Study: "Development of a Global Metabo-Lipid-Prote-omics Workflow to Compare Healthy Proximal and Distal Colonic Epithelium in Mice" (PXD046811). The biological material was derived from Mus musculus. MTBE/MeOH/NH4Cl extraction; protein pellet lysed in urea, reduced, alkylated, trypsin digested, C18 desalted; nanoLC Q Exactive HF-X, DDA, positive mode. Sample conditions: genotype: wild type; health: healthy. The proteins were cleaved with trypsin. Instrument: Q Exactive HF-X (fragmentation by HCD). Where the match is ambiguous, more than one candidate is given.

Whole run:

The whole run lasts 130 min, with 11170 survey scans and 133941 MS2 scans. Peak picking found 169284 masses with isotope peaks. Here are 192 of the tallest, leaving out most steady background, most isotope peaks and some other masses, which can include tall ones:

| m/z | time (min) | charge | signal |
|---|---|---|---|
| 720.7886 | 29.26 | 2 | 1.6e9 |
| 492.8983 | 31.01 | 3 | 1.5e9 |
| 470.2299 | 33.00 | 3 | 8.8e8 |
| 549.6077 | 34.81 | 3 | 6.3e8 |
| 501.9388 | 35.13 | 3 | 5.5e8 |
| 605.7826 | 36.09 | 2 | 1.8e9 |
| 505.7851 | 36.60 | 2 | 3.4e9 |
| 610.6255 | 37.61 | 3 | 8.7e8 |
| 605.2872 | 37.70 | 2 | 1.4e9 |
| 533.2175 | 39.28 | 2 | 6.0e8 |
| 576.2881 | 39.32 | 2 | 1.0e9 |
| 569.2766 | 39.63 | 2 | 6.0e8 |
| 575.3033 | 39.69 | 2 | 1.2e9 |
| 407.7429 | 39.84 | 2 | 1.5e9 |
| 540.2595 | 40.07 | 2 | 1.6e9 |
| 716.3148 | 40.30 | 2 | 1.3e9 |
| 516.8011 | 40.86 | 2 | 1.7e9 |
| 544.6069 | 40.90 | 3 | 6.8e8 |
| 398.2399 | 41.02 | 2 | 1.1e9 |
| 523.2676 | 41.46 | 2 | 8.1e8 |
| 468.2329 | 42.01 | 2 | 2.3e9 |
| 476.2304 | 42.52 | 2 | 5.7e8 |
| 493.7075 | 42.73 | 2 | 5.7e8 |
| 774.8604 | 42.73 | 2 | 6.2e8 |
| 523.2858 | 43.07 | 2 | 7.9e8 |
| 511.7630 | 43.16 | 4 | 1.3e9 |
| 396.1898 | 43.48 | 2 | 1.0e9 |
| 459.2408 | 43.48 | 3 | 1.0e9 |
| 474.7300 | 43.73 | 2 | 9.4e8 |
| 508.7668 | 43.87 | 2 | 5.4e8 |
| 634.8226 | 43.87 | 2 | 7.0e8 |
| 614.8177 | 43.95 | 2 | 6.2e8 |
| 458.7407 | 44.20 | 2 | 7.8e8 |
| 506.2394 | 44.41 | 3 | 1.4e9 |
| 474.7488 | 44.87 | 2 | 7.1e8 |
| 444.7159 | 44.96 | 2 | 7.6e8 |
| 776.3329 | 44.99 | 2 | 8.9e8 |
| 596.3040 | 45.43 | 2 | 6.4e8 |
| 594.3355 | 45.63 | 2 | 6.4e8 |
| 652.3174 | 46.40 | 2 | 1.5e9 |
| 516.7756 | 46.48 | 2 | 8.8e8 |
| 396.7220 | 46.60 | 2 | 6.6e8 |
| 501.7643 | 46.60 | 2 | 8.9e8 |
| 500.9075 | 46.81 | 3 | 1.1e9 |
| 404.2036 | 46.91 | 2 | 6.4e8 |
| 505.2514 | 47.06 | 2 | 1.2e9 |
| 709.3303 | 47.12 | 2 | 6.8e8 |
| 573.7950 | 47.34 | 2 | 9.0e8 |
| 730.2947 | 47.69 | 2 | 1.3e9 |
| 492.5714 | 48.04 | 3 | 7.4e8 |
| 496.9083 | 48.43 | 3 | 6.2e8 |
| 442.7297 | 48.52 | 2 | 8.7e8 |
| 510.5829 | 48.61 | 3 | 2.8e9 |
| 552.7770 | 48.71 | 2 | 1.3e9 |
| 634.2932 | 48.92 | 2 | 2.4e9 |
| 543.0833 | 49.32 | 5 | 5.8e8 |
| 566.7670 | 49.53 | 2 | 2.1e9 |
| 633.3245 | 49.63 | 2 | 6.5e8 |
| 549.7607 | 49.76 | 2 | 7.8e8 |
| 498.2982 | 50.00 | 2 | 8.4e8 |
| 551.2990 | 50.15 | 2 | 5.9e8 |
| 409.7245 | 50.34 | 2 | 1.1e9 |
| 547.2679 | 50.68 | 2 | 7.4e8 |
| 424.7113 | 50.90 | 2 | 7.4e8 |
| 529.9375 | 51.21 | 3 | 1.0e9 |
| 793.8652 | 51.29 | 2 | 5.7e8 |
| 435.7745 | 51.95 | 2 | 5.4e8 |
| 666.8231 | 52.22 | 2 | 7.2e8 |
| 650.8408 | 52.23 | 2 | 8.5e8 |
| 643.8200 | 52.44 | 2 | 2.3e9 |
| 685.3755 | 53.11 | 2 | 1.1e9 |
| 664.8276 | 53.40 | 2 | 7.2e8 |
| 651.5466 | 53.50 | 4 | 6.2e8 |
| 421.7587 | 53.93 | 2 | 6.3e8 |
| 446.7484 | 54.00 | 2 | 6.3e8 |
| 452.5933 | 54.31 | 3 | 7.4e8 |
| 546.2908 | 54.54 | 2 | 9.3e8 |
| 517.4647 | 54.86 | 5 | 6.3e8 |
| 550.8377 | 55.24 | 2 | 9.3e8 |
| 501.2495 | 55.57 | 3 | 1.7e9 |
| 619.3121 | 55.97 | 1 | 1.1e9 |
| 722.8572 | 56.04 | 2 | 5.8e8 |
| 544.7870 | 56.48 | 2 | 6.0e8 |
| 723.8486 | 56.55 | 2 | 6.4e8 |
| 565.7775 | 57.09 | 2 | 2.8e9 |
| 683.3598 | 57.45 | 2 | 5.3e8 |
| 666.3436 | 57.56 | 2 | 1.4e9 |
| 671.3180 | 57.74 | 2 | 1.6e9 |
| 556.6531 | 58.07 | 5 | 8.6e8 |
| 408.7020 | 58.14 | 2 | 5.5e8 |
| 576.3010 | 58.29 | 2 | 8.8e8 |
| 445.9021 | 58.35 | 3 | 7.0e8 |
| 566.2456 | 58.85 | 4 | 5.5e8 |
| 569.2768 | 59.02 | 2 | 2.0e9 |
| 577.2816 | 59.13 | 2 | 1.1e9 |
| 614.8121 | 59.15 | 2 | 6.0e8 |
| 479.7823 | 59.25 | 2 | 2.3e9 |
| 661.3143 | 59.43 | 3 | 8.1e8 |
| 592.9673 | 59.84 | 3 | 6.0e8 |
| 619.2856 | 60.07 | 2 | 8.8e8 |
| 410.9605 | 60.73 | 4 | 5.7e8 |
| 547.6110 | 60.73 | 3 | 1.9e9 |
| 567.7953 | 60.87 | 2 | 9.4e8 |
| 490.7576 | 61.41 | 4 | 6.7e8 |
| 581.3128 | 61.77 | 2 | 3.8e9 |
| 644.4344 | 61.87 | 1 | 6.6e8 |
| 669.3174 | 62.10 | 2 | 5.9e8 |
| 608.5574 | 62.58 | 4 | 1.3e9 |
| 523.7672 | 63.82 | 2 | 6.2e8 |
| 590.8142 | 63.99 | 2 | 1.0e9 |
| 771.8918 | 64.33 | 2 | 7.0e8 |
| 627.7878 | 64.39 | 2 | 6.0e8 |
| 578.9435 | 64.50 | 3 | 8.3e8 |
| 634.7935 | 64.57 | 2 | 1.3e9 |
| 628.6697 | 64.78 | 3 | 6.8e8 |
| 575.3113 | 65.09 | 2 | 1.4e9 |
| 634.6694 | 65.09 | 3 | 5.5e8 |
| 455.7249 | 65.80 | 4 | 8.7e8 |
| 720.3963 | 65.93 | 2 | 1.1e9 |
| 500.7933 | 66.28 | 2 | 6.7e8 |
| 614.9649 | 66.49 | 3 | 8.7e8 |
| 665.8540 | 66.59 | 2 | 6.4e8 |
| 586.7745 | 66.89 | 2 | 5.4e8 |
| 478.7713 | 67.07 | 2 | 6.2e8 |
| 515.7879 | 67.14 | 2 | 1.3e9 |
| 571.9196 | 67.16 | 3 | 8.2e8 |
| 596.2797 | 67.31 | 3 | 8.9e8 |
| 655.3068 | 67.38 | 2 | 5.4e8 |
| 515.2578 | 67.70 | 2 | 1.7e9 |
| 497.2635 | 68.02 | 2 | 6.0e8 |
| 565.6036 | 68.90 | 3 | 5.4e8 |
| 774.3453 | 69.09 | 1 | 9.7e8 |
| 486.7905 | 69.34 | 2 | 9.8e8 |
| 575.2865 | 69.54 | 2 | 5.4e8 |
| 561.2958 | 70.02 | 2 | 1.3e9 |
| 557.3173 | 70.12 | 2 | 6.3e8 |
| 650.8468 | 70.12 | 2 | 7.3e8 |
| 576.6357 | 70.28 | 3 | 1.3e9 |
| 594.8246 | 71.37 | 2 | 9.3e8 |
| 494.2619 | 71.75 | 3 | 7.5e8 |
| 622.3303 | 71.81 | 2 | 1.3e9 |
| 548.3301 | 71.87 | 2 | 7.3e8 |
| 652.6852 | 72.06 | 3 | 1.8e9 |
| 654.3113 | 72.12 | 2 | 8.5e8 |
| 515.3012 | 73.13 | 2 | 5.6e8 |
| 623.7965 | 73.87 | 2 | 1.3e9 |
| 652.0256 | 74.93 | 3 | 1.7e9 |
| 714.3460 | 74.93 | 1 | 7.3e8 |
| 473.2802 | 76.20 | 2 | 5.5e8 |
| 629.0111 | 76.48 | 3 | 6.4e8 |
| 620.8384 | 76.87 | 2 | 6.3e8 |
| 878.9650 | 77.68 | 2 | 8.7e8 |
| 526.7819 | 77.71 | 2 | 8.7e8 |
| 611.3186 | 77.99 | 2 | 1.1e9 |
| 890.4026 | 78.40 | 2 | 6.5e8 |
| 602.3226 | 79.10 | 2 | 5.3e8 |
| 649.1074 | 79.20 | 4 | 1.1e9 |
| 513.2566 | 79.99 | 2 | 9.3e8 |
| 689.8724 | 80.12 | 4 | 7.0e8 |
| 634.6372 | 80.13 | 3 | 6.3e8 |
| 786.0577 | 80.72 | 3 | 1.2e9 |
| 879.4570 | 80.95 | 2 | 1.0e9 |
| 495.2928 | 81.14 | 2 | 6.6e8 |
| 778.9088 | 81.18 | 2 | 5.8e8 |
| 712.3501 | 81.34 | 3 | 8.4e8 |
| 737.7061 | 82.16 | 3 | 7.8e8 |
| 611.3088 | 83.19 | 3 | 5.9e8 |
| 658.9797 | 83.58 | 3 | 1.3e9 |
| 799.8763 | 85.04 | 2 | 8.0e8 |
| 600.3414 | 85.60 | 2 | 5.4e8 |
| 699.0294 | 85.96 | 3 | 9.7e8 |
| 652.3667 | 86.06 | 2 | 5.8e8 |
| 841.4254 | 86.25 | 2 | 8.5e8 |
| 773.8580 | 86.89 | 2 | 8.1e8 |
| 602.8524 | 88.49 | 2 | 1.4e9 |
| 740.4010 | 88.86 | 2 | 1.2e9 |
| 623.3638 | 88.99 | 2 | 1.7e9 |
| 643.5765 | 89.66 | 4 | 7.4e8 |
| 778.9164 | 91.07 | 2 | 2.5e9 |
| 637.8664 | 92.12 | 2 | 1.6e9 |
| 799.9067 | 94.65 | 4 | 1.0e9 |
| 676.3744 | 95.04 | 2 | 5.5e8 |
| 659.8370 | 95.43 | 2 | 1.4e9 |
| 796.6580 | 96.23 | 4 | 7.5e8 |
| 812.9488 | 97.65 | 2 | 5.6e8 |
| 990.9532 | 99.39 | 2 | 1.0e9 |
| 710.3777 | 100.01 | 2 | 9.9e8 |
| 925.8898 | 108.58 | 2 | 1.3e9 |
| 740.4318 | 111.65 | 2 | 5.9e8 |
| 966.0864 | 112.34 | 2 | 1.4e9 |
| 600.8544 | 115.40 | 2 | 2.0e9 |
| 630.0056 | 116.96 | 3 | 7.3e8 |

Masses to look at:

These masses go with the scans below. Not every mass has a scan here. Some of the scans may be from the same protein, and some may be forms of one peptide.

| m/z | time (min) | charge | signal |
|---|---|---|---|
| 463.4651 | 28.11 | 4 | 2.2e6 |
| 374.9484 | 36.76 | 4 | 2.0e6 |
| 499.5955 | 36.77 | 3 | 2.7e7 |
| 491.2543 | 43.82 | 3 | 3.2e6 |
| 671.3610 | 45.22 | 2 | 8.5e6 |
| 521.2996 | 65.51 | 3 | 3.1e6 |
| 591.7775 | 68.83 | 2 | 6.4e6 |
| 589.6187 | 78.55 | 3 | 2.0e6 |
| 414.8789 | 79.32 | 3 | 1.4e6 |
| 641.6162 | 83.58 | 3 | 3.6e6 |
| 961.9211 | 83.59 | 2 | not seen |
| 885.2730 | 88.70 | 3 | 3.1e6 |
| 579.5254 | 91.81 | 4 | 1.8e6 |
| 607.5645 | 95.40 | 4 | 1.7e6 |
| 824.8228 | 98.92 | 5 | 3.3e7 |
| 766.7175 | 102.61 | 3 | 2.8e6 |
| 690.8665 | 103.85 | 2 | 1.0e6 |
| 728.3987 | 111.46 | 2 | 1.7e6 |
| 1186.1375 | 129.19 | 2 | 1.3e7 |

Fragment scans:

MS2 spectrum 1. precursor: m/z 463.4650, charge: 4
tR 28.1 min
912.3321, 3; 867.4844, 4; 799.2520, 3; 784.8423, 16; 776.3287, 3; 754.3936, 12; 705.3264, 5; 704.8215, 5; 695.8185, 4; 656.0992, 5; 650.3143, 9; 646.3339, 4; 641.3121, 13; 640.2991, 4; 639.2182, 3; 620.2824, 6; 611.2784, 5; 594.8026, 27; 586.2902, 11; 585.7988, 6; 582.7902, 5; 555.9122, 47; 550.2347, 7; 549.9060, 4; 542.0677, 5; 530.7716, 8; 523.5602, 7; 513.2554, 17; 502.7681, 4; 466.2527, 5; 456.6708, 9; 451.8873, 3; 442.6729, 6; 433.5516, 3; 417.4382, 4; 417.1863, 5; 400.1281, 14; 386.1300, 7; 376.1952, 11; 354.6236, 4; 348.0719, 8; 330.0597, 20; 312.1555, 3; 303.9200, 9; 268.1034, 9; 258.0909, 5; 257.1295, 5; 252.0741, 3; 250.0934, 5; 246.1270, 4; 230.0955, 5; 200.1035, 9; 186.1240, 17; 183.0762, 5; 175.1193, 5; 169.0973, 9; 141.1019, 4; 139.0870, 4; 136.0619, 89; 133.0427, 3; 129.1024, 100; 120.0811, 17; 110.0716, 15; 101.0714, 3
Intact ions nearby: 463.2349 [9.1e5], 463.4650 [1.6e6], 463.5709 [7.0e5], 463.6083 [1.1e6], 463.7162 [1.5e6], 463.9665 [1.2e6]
Fragment ions: 175.12: y1 +R, 376.20: y3 +SN, 513.26: y4 +H, 257.13: y4^2, 641.31: y5 +Q, 754.39: y6 +L, 867.48: y7 +I, 582.79: y9^2 +HC[Carbamidomethyl], 640.30: y10^2 +D, 704.82: y11^2 +E, 784.84: y12^2 +C[Carbamidomethyl], 523.56: y12^3, 555.91: y13^3 +P, 417.19: y13^4, 186.12: b2 +GK, 312.16: y5-H2O^2, 695.82: y11-H2O^2, 776.33: y12-NH3^2, 169.10: b2-NH3, 639.22: int. PC[Carbamidomethyl]EDH, 799.25: int. PC[Carbamidomethyl]EDHC[Carbamidomethyl], 101.07: Q immonium, 110.07: H immonium, 133.04: C(cam) immonium, 417.44: y13^4 isotope, 705.33: y11^2 isotope
Best hit: GKPC[Carbamidomethyl]EDHC[Carbamidomethyl]ILQHSNR (prob. 99%)

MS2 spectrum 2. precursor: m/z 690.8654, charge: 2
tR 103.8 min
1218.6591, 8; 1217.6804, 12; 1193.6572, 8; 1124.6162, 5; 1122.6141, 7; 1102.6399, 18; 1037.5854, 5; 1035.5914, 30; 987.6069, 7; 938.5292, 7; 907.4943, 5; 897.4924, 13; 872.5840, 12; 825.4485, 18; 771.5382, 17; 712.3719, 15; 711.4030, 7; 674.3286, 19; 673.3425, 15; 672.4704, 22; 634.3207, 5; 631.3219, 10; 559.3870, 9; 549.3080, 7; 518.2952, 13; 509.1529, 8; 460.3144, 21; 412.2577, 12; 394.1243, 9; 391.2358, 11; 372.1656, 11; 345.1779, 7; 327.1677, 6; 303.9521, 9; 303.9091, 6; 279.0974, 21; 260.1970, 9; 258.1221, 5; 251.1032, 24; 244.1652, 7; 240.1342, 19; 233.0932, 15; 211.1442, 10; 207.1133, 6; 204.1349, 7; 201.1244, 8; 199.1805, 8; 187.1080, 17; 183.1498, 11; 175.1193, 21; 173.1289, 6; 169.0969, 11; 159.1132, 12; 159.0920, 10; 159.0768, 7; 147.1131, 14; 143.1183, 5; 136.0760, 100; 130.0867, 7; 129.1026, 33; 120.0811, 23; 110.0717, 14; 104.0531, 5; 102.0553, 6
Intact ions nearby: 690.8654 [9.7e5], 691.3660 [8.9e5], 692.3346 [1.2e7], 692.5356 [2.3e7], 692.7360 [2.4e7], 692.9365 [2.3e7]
Fragment ions: 147.11: y1 +K, 260.20: y2 +L, 460.31: y4 +SL, 559.39: y5 +V, 672.47: y6 +L, 771.54: y7 +V, 872.58: y8 +T, 987.61: y9 +D, 1102.64: y10 +D, 1217.68: y11 +D, 279.10: b2 +YD, 394.12: b3 +D, 509.15: b4 +D, 129.10: y1-H2O, 130.09: y1-NH3, 251.10: a2, 136.08: Y immonium
Best hit: YDDDTVLVSLLK (prob. 99%)

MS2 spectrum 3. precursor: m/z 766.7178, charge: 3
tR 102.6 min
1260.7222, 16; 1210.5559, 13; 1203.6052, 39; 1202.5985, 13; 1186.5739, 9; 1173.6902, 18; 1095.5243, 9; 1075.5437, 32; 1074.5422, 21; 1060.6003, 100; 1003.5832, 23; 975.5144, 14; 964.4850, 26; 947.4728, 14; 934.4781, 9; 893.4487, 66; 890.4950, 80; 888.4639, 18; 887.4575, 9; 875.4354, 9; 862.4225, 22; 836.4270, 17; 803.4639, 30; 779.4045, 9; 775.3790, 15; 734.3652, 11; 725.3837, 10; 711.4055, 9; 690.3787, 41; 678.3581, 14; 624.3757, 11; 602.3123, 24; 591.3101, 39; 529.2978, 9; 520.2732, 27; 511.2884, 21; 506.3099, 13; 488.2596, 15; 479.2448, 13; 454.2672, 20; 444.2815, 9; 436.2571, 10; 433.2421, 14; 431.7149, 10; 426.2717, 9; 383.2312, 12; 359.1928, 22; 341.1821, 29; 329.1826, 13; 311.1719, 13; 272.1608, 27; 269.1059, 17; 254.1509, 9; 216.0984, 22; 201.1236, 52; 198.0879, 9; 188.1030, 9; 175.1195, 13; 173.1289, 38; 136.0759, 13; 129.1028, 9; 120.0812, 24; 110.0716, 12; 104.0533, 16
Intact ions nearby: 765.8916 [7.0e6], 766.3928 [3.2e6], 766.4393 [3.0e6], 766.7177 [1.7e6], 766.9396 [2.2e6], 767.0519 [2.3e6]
Fragment ions: 175.12: y1 +R, 506.31: y4 +IAF, 311.17: y5^2 +D, 678.36: y6 +G, 779.40: y7 +T, 836.43: y8 +G, 893.45: y9 +G, 964.49: y10 +A, 1095.52: y11 +M, 1210.56: y12 +D, 269.11: b2 +MH, 479.24: b4 +PL, 734.37: b7 +PGT, 862.42: b8 +Q, 431.71: b8^2, 975.51: b9 +L, 488.26: b9^2, 602.31: b11^2 +LD, 875.44: y9-H2O, 1075.54: y21-NH3^2, 198.09: int. GGT-H2O, 216.10: int. GGT, 104.05: M immonium, 110.07: H immonium, 120.08: F immonium
Best hit: MHPLPGTQLLDMAGGTGDIAFR (prob. 99%)
Likely also present: SLASLGLSLVASGGTAK/2 at m/z 766.44, with 201.12: b2, 272.16: b3, 359.19: b4, 433.24: y5, 520.27: y6, 529.30: b6, 591.31: y7, 690.38: y8, 803.46: y9, 890.50: y10, 1003.58: y11, 1060.60: y12, 1173.69: y13, 1260.72: y14

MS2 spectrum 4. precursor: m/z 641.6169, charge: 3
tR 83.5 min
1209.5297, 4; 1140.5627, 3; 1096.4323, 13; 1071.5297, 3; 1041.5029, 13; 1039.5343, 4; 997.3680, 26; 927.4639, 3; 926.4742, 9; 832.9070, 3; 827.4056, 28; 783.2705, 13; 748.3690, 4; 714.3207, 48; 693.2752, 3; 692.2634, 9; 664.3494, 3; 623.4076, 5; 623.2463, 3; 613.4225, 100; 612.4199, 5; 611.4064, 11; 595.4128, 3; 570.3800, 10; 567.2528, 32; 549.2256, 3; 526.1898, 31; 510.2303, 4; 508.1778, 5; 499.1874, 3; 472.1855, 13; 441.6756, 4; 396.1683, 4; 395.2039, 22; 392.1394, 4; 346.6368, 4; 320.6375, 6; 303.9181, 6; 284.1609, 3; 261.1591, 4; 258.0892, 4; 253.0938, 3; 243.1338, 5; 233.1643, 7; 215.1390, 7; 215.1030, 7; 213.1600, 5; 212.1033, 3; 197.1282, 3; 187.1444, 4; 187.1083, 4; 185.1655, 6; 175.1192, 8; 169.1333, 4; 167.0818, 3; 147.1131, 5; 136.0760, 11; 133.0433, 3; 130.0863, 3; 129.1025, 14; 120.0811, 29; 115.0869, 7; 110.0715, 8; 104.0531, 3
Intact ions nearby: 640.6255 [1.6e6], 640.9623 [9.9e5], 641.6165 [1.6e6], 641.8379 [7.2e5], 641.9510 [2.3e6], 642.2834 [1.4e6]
Fragment ions: 175.12: y1 +R, 395.20: y3 +GY, 510.23: y4 +D, 567.25: y5 +G, 714.32: y6 +F, 827.41: y7 +L, 926.47: y8 +V, 1041.50: y9 +D, 1140.56: y10 +V, 253.09: b2 +HD, 526.19: b5 +GSE, 623.25: b6 +P, 783.27: b7 +C[Carbamidomethyl], 392.14: b7^2, 441.68: b8^2 +V, 997.37: b9 +D, 499.19: b9^2, 1096.43: b10 +V, 1209.53: b11 +L, 508.18: b5-H2O, 185.17: int. VL-CO, 187.11: int. VD-CO, 213.16: int. VL, 215.10: int. VD, 233.16: int. LF-CO, 258.09: int. PC[Carbamidomethyl], 261.16: int. LF, 472.19: int. PC[Carbamidomethyl]VD, 110.07: H immonium, 120.08: F immonium, 133.04: C(cam) immonium, 136.08: Y immonium
Best hit: HDGSEPC[Carbamidomethyl]VDVLFGDGYR (prob. 99%)

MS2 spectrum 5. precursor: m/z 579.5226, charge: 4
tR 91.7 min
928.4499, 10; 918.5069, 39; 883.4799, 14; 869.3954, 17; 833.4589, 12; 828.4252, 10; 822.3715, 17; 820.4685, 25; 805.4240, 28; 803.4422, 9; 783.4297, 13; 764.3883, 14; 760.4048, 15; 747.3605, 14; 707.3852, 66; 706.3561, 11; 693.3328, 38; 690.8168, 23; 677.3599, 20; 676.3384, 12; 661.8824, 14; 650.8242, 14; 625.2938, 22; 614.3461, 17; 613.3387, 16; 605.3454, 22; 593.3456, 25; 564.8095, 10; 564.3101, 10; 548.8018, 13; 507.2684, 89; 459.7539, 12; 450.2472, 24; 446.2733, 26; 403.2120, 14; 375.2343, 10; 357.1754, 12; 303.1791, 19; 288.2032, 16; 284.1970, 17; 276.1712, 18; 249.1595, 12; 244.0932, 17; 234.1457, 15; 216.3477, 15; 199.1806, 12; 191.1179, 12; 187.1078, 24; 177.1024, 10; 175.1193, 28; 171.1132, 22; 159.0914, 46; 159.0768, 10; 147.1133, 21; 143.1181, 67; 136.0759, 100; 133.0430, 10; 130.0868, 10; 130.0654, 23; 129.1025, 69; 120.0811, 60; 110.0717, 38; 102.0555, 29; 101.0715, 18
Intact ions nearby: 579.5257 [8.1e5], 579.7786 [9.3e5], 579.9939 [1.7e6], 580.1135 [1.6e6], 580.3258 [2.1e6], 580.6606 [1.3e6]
Fragment ions: 175.12: y1 +R, 303.18: y2 +Q, 450.25: y3 +F, 507.27: y4 +G, 693.33: y6 +DA, 822.37: y7 +E, 276.17: b2 +KF, 625.29: b10^2, 690.82: b11^2 +M, 747.36: b12^2 +I, 869.40: b14^2 +ED, 244.09: int. DAG, 101.07: Q immonium, 102.06: E immonium, 120.08: F immonium
Best hit: KFPNQEDFKDMIEDAGFQR (prob. 99%)
Likely also present: KHPEVDVLINFASLR/3 at m/z 579.99, with 288.20: y2, 375.23: y3, 446.27: y4, 593.35: y5, 706.36: b6, 707.39: y6, 805.42: b7, 820.47: y7, 918.51: b8

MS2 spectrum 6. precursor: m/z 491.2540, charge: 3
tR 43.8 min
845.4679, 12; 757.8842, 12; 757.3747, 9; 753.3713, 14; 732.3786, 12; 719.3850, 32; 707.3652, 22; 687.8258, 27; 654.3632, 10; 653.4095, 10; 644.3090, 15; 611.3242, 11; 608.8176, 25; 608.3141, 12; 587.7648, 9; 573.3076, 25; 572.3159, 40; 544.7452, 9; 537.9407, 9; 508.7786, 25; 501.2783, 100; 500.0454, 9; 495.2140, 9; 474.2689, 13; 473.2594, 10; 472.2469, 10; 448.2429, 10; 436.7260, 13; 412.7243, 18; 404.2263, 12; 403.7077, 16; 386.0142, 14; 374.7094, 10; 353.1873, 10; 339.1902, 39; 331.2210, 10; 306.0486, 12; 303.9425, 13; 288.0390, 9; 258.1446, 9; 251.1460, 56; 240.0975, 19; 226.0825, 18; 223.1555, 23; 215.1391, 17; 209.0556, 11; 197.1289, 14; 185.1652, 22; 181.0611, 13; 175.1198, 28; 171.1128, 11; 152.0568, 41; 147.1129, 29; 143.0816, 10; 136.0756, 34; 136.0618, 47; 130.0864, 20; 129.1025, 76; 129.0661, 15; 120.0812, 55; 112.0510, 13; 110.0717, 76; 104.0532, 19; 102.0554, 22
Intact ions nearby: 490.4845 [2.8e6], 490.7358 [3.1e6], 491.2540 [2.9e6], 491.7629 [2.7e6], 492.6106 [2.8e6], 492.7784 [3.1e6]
Fragment ions: 175.12: y1 +R, 404.23: y3 +TQ, 501.28: y4 +P, 572.32: y5 +A, 719.39: y6 +F, 753.37: b7, 223.16: a2, 104.05: M immonium, 110.07: H immonium, 120.08: F immonium
Best hit: HIKDAGMFAPTQR (prob. 99%)

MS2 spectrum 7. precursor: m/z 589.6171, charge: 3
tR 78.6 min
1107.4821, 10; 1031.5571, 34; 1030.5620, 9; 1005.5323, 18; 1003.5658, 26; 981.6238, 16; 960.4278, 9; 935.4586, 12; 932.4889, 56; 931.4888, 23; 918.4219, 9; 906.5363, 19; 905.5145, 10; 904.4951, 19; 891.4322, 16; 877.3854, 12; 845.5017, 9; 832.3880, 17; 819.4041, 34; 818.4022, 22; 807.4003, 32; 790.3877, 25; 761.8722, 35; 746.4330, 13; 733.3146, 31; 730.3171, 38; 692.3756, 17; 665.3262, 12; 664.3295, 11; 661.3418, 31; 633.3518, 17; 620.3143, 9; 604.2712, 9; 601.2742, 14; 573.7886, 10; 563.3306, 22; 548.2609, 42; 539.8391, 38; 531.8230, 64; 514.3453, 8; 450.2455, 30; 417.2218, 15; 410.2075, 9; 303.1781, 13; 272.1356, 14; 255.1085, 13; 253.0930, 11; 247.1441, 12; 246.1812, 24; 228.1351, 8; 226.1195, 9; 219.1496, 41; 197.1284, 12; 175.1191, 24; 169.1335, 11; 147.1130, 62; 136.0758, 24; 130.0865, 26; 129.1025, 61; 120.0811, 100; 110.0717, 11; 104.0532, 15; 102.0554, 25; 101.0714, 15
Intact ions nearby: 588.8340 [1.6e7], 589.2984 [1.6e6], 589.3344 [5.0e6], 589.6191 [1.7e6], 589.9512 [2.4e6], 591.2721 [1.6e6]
Fragment ions: 175.12: y1 +R, 303.18: y2 +Q, 450.25: y3 +F, 563.33: y4 +L, 692.38: y5 +E, 807.40: y6 +D, 935.46: y7 +Q, 604.27: b5, 733.31: b6 +E, 832.39: b7 +V, 101.07: Q immonium, 102.06: E immonium, 104.05: M immonium, 120.08: F immonium
Best hit: KSQMEEVQDELFQR (prob. 99%)
Likely also present: RMSPEEFTEIMNQR/3 at m/z 589.94, with 417.22: y3, 548.26: y4, 601.27: b5, 661.34: y5, 730.32: b6, 790.39: y6, 877.39: b7, 891.43: y7, 1107.48: b9

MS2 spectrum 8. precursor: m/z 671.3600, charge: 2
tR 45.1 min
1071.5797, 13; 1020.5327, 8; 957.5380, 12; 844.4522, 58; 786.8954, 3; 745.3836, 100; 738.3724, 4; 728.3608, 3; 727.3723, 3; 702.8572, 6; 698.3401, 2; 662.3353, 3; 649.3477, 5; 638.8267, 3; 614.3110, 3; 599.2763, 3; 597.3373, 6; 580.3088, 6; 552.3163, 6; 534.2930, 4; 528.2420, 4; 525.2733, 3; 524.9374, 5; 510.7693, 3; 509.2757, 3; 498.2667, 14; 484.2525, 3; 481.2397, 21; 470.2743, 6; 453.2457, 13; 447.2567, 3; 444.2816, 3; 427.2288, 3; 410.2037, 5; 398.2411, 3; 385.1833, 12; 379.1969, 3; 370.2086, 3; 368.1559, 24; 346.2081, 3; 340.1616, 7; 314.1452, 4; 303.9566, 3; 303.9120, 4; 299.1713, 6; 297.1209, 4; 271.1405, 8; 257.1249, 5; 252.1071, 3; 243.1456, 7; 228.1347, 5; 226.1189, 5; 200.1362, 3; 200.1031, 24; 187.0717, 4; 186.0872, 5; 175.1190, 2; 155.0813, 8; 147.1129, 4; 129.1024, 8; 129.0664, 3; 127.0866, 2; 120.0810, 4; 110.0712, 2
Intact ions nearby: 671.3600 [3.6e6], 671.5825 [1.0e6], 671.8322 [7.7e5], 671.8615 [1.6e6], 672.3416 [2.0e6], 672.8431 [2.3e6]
Fragment ions: 175.12: y1 +R, 844.45: y7, 370.21: b3 +QLQ, 498.27: b4 +Q, 481.24: b4-NH3, 470.27: a4
Best hit: QLQQELGEQLR (prob. 90%)

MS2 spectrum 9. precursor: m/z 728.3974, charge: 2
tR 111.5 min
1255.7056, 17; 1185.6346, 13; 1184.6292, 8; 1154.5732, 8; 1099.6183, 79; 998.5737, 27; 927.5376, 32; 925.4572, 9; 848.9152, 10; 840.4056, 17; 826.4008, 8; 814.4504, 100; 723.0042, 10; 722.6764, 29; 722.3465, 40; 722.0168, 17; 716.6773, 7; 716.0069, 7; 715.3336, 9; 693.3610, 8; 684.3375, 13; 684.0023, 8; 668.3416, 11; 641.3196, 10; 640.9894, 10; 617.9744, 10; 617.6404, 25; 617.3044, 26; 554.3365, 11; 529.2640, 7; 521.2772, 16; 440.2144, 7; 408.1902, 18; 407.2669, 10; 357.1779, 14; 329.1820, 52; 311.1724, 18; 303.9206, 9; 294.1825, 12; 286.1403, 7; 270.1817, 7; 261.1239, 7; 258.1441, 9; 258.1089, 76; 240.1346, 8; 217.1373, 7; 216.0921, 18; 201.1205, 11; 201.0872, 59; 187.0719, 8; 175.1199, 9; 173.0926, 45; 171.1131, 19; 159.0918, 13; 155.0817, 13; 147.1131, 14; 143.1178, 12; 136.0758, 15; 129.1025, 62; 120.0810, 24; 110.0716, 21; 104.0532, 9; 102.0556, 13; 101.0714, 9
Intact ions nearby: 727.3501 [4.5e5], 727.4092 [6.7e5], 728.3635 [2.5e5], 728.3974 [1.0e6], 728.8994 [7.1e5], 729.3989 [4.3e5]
Fragment ions: 147.11: y1 +K, 294.18: y2 +F, 407.27: y3 +L, 554.34: y4 +F, 814.45: y6 +PY, 927.54: y7 +L, 998.57: y8 +A, 1099.62: y9 +T, 1255.71: y11 +GV, 201.09: b2 +AE, 258.11: b3 +G, 357.18: b4 +V, 529.26: b6 +TA, 129.10: y1-H2O, 440.21: b5-H2O, 173.09: a2, 329.18: a4, 187.07: int. EG, 240.13: int. GVT-H2O, 258.14: int. GVT, 261.12: int. PY, 286.14: int. EGV, 408.19: int. PYF, 521.28: int. LPYF, 668.34: int. PYFLF, 102.06: E immonium, 120.08: F immonium, 136.08: Y immonium
Best hit: AEGVTALPYFLFK (prob. 99%)

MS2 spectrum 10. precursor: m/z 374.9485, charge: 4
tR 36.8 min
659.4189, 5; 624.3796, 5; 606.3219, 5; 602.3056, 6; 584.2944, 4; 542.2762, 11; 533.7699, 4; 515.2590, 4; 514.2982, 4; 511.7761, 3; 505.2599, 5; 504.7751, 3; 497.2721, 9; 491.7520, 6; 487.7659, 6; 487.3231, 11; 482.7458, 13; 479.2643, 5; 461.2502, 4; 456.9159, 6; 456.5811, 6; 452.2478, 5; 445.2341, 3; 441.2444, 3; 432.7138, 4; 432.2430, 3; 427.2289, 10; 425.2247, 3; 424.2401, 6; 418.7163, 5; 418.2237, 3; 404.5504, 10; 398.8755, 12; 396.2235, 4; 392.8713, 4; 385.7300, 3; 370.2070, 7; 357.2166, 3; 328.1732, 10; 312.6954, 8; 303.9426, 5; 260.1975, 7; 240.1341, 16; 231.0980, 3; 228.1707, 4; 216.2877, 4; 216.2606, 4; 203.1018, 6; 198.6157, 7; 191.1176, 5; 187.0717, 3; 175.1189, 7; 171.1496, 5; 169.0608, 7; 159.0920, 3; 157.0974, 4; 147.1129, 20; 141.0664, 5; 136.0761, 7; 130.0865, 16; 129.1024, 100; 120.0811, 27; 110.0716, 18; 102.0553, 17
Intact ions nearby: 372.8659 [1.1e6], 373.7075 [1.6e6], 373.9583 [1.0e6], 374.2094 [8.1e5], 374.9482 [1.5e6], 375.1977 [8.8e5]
Fragment ions: 147.11: y1 +K, 260.20: y2 +L, 487.32: y4 +IN, 624.38: y5 +H, 312.70: y5^2, 370.21: y6^2 +D, 427.23: y7^2 +N, 491.75: y8^2 +E, 328.17: y8^3, 542.28: y9^2 +T, 606.32: y10^2 +K, 404.55: y10^3, 456.58: y12^3 +GV, 187.07: b2 +EG, 129.10: y1-H2O, 130.09: y1-NH3, 357.22: y3-NH3, 418.22: y7-H2O^2, 418.72: y7-NH3^2, 482.75: y8-H2O^2, 169.06: b2-H2O, 396.22: b4-H2O, 198.62: b4-H2O^2, 497.27: b5-H2O, 102.06: a1, 157.10: int. GV, 203.10: int. TE-CO, 228.17: int. VK, 231.10: int. TE, 110.07: H immonium, 456.92: y12^3 isotope
Best hit: EGVKTENDHINLK (prob. 99%)

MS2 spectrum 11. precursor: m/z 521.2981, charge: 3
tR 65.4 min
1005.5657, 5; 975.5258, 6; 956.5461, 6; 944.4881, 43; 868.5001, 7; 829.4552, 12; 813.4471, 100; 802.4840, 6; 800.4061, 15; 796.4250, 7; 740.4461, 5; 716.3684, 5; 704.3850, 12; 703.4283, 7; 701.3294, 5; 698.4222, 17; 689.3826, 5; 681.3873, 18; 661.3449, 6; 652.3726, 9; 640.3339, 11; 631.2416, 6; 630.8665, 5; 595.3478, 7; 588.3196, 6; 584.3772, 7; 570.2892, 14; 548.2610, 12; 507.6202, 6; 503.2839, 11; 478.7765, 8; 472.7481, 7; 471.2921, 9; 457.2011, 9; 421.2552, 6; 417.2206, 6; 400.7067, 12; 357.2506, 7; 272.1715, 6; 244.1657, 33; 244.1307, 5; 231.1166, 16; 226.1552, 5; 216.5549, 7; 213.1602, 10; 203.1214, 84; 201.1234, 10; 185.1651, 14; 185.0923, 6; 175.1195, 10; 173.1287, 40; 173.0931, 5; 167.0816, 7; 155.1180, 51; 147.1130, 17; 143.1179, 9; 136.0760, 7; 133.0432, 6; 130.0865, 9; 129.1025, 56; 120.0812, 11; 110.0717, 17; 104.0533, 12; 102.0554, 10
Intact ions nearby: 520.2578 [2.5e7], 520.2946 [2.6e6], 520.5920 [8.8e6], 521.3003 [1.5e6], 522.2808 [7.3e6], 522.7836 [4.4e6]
Fragment ions: 175.12: y1 +R, 272.17: y2 +P, 740.45: y6, 868.50: y7 +Q, 1005.57: y8 +H, 503.28: y8^2, 595.35: y10^2 +AI, 630.87: y11^2 +A, 681.39: y12^2 +T, 201.12: b2 +SL, 173.13: a2, 110.07: H immonium
Best hit: SLTAAIHQQLVQPR (prob. 99%)

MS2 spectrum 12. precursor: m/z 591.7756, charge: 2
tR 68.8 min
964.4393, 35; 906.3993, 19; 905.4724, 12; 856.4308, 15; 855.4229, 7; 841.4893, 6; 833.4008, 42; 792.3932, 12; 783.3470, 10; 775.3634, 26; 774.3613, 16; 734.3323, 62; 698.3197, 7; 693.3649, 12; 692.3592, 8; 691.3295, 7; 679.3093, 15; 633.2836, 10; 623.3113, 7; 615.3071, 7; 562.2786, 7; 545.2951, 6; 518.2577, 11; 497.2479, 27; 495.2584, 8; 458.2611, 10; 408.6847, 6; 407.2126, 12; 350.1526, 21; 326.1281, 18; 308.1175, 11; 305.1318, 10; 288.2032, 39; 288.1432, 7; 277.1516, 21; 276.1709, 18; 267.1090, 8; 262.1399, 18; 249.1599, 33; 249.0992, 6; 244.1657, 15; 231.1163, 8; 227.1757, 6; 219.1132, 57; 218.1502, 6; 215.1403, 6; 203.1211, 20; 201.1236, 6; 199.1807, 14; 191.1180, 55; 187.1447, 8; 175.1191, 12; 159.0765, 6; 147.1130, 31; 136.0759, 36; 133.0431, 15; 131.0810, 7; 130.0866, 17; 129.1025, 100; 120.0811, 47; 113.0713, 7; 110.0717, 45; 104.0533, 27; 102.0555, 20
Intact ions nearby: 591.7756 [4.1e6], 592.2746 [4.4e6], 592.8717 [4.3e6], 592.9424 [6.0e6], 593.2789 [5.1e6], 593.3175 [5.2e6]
Fragment ions: 175.12: y1 +R, 288.20: y2 +I, 518.26: y4 +DD, 633.28: y5 +D, 734.33: y6 +T, 833.40: y7 +V, 964.44: y8 +M, 219.11: b2 +AF, 350.15: b3 +M, 191.12: a2, 104.05: M immonium, 120.08: F immonium
Best hit: AFMVTDDDIR (prob. 99%)

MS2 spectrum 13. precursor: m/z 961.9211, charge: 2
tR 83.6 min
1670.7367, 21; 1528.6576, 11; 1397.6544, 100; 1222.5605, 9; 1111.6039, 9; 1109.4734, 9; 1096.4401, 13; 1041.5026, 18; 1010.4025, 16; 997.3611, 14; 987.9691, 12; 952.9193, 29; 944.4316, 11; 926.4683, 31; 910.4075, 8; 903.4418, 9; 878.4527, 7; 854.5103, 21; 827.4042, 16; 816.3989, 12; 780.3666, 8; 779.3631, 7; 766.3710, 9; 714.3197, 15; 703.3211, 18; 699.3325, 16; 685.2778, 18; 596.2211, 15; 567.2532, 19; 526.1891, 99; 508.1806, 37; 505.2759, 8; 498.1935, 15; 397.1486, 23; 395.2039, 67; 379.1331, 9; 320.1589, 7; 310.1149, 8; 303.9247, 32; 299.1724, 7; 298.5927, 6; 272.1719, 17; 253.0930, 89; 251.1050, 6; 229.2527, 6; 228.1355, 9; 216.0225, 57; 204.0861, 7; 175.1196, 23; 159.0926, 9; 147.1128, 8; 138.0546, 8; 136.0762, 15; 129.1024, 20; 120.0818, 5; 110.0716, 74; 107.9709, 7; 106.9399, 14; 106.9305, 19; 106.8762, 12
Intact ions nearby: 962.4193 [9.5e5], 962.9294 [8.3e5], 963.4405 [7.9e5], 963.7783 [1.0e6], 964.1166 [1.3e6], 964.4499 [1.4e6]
Same neutral mass as scan 4, at another charge and at about the same time. Recurring here: that scan's b10, y1, y3, y5, y6, y7, y8 and y9.
Fragment ions: 175.12: y1 +R, 395.20: y3 +GY, 567.25: y5 +GD, 714.32: y6 +F, 827.40: y7 +L, 926.47: y8 +V, 1041.50: y9 +D, 1397.65: y12 +PC[Carbamidomethyl]V, 699.33: y12^2, 1670.74: y15 +GSE, 253.09: b2 +HD, 310.11: b3 +G, 397.15: b4 +S, 526.19: b5 +E, 997.36: b9, 1096.44: b10 +V, 1528.66: b14, 379.13: b4-H2O, 508.18: b5-H2O, 498.19: a5, 952.92: prec-H2O^2, 110.07: H immonium, 120.08: F immonium, 136.08: Y immonium
Best hit: HDGSEPC[Carbamidomethyl]VDVLFGDGYR (prob. 99%)

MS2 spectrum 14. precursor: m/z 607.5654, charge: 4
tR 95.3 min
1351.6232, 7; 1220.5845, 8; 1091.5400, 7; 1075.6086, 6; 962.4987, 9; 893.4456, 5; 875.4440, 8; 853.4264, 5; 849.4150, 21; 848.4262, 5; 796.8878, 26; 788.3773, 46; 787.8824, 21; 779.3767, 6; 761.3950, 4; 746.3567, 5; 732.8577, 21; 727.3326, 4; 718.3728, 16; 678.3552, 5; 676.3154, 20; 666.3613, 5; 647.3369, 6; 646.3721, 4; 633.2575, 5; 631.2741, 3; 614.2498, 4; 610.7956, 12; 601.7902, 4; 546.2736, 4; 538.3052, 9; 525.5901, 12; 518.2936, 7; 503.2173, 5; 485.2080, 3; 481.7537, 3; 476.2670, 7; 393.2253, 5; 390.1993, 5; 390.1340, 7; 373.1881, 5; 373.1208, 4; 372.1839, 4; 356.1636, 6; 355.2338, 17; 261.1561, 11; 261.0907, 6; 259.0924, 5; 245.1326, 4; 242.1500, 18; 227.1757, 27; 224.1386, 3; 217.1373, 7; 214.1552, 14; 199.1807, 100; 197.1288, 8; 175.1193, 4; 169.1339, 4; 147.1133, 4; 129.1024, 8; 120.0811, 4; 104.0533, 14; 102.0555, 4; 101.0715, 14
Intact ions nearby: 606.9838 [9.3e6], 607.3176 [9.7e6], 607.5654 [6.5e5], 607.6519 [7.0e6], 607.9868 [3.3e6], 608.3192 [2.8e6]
Fragment ions: 175.12: y1 +R, 393.23: y3 +AF, 678.36: y6 +GDI, 390.20: y7^2 +T, 893.45: y9 +GG, 666.36: b12^2, 761.40: y7-H2O, 875.44: y9-H2O, 853.43: y17-NH3^2, 101.07: Q immonium, 104.05: M immonium, 120.08: F immonium
Best hit: KMHPLPGTQLLDMAGGTGDIAFR as its M+1 isotope (prob. 90%)

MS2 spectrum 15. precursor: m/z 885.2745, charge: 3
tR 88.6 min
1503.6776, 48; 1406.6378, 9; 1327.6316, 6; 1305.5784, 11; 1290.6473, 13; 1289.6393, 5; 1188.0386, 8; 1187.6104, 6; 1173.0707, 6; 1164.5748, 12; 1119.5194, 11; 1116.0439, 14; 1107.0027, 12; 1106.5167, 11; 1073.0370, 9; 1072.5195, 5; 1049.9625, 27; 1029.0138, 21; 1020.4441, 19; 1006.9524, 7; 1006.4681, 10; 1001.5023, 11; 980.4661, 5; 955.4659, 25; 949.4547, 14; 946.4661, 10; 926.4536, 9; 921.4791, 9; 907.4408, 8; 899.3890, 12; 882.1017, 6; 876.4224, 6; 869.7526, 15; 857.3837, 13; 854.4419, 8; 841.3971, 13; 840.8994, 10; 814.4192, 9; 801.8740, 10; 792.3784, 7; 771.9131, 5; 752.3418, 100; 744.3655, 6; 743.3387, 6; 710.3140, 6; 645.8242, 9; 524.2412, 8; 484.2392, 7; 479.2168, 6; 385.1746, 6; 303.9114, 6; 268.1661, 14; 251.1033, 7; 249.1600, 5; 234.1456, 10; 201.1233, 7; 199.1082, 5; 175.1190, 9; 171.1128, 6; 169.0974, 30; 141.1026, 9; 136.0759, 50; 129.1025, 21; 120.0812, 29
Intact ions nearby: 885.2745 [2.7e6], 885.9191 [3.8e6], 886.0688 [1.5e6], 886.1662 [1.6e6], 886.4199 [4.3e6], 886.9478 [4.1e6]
Fragment ions: none
Best hit: no confident match
Seems to contain ions of: APVPTGEVYFADSFDR/2 at m/z 885.92, with 169.10: b2, 175.12: y1, 268.17: b3, 710.31: y6, 857.38: y7, 1020.44: y8, 1305.58: y11, 1503.68: y13

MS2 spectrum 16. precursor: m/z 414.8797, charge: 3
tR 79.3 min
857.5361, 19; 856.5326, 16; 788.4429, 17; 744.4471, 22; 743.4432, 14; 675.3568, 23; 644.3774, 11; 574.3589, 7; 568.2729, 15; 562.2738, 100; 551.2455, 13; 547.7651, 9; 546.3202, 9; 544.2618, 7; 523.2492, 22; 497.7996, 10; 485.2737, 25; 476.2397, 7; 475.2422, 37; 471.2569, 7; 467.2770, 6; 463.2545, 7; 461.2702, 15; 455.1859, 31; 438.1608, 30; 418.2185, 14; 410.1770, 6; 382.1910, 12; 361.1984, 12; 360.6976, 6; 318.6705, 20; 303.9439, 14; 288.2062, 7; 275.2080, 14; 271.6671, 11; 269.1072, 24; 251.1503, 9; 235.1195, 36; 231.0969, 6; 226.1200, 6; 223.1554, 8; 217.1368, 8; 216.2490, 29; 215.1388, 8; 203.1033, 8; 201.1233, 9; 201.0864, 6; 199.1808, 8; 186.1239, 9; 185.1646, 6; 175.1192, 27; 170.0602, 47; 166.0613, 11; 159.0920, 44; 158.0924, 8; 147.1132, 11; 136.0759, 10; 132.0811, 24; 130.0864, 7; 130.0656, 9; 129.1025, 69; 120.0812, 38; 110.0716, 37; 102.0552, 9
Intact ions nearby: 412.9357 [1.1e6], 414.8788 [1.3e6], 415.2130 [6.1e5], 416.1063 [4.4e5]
Fragment ions: 175.12: y1 +R, 361.20: y2 +W, 418.22: y3 +G, 475.24: y4 +G, 562.27: y5 +S, 675.36: y6 +I, 788.44: y7 +L, 463.25: y8^2 +H, 455.19: b3 +WMH, 568.27: b4 +L, 158.09: y1-NH3, 544.26: y5-H2O, 382.19: int. MHL, 110.07: H immonium, 159.09: W immonium
Best hit: WMHLISGGWR (prob. 99%)

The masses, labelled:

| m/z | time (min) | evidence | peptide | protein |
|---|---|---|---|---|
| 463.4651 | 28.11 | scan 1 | GKPC[Carbamidomethyl]EDHC[Carbamidomethyl]ILQHSNR | Abitram |
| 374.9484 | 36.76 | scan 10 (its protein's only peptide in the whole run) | EGVKTENDHINLK | Sumo3 (rests on one peptide) |
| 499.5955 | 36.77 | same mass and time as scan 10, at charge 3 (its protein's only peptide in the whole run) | EGVKTENDHINLK | Sumo3 (rests on one peptide) |
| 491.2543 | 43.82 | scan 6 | HIKDAGMFAPTQR | Pcyt1a |
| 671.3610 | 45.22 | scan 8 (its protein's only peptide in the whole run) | QLQQELGEQLR | Apoa5 (rests on one peptide) |
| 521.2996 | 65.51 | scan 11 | SLTAAIHQQLVQPR | Abr |
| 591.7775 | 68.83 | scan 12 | AFMVTDDDIR | Mbd3 |
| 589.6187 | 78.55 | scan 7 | KSQMEEVQDELFQR | Eps8 |
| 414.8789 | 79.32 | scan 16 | WMHLISGGWR | Abr |
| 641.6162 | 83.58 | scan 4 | HDGSEPC[Carbamidomethyl]VDVLFGDGYR | Mrpl53 |
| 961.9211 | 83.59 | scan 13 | HDGSEPC[Carbamidomethyl]VDVLFGDGYR | Mrpl53 |
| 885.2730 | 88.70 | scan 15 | unknown | - |
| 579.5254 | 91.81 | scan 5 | KFPNQEDFKDMIEDAGFQR | Coq5 |
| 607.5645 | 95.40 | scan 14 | KMHPLPGTQLLDMAGGTGDIAFR as its M+1 isotope | Coq5 |
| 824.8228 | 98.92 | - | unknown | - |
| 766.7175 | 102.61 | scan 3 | MHPLPGTQLLDMAGGTGDIAFR | Coq5 |
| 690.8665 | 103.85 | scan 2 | YDDDTVLVSLLK | Atg7 |
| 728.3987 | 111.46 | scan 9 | AEGVTALPYFLFK | Atg7 |
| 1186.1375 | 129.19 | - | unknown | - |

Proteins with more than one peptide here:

- Scans 2 and 9: 2 peptides of Ubiquitin-like modifier-activating enzyme ATG7 (Atg7, Q9D906). These scans cover residues 186-210 of its 698 residues.
- Scans 3, 5 and 14: 3 peptides of 2-methoxy-6-polyprenyl-1,4-benzoquinol methylase, mitochondrial (Coq5, Q9CXI0). These scans cover residues 101-123 and 290-308 of its 327 residues.
- Scans 11 and 16: 2 peptides of Active breakpoint cluster region-related protein (Abr, A0A571BG95). These scans cover residues 160-173 and 269-278 of its 1185 residues.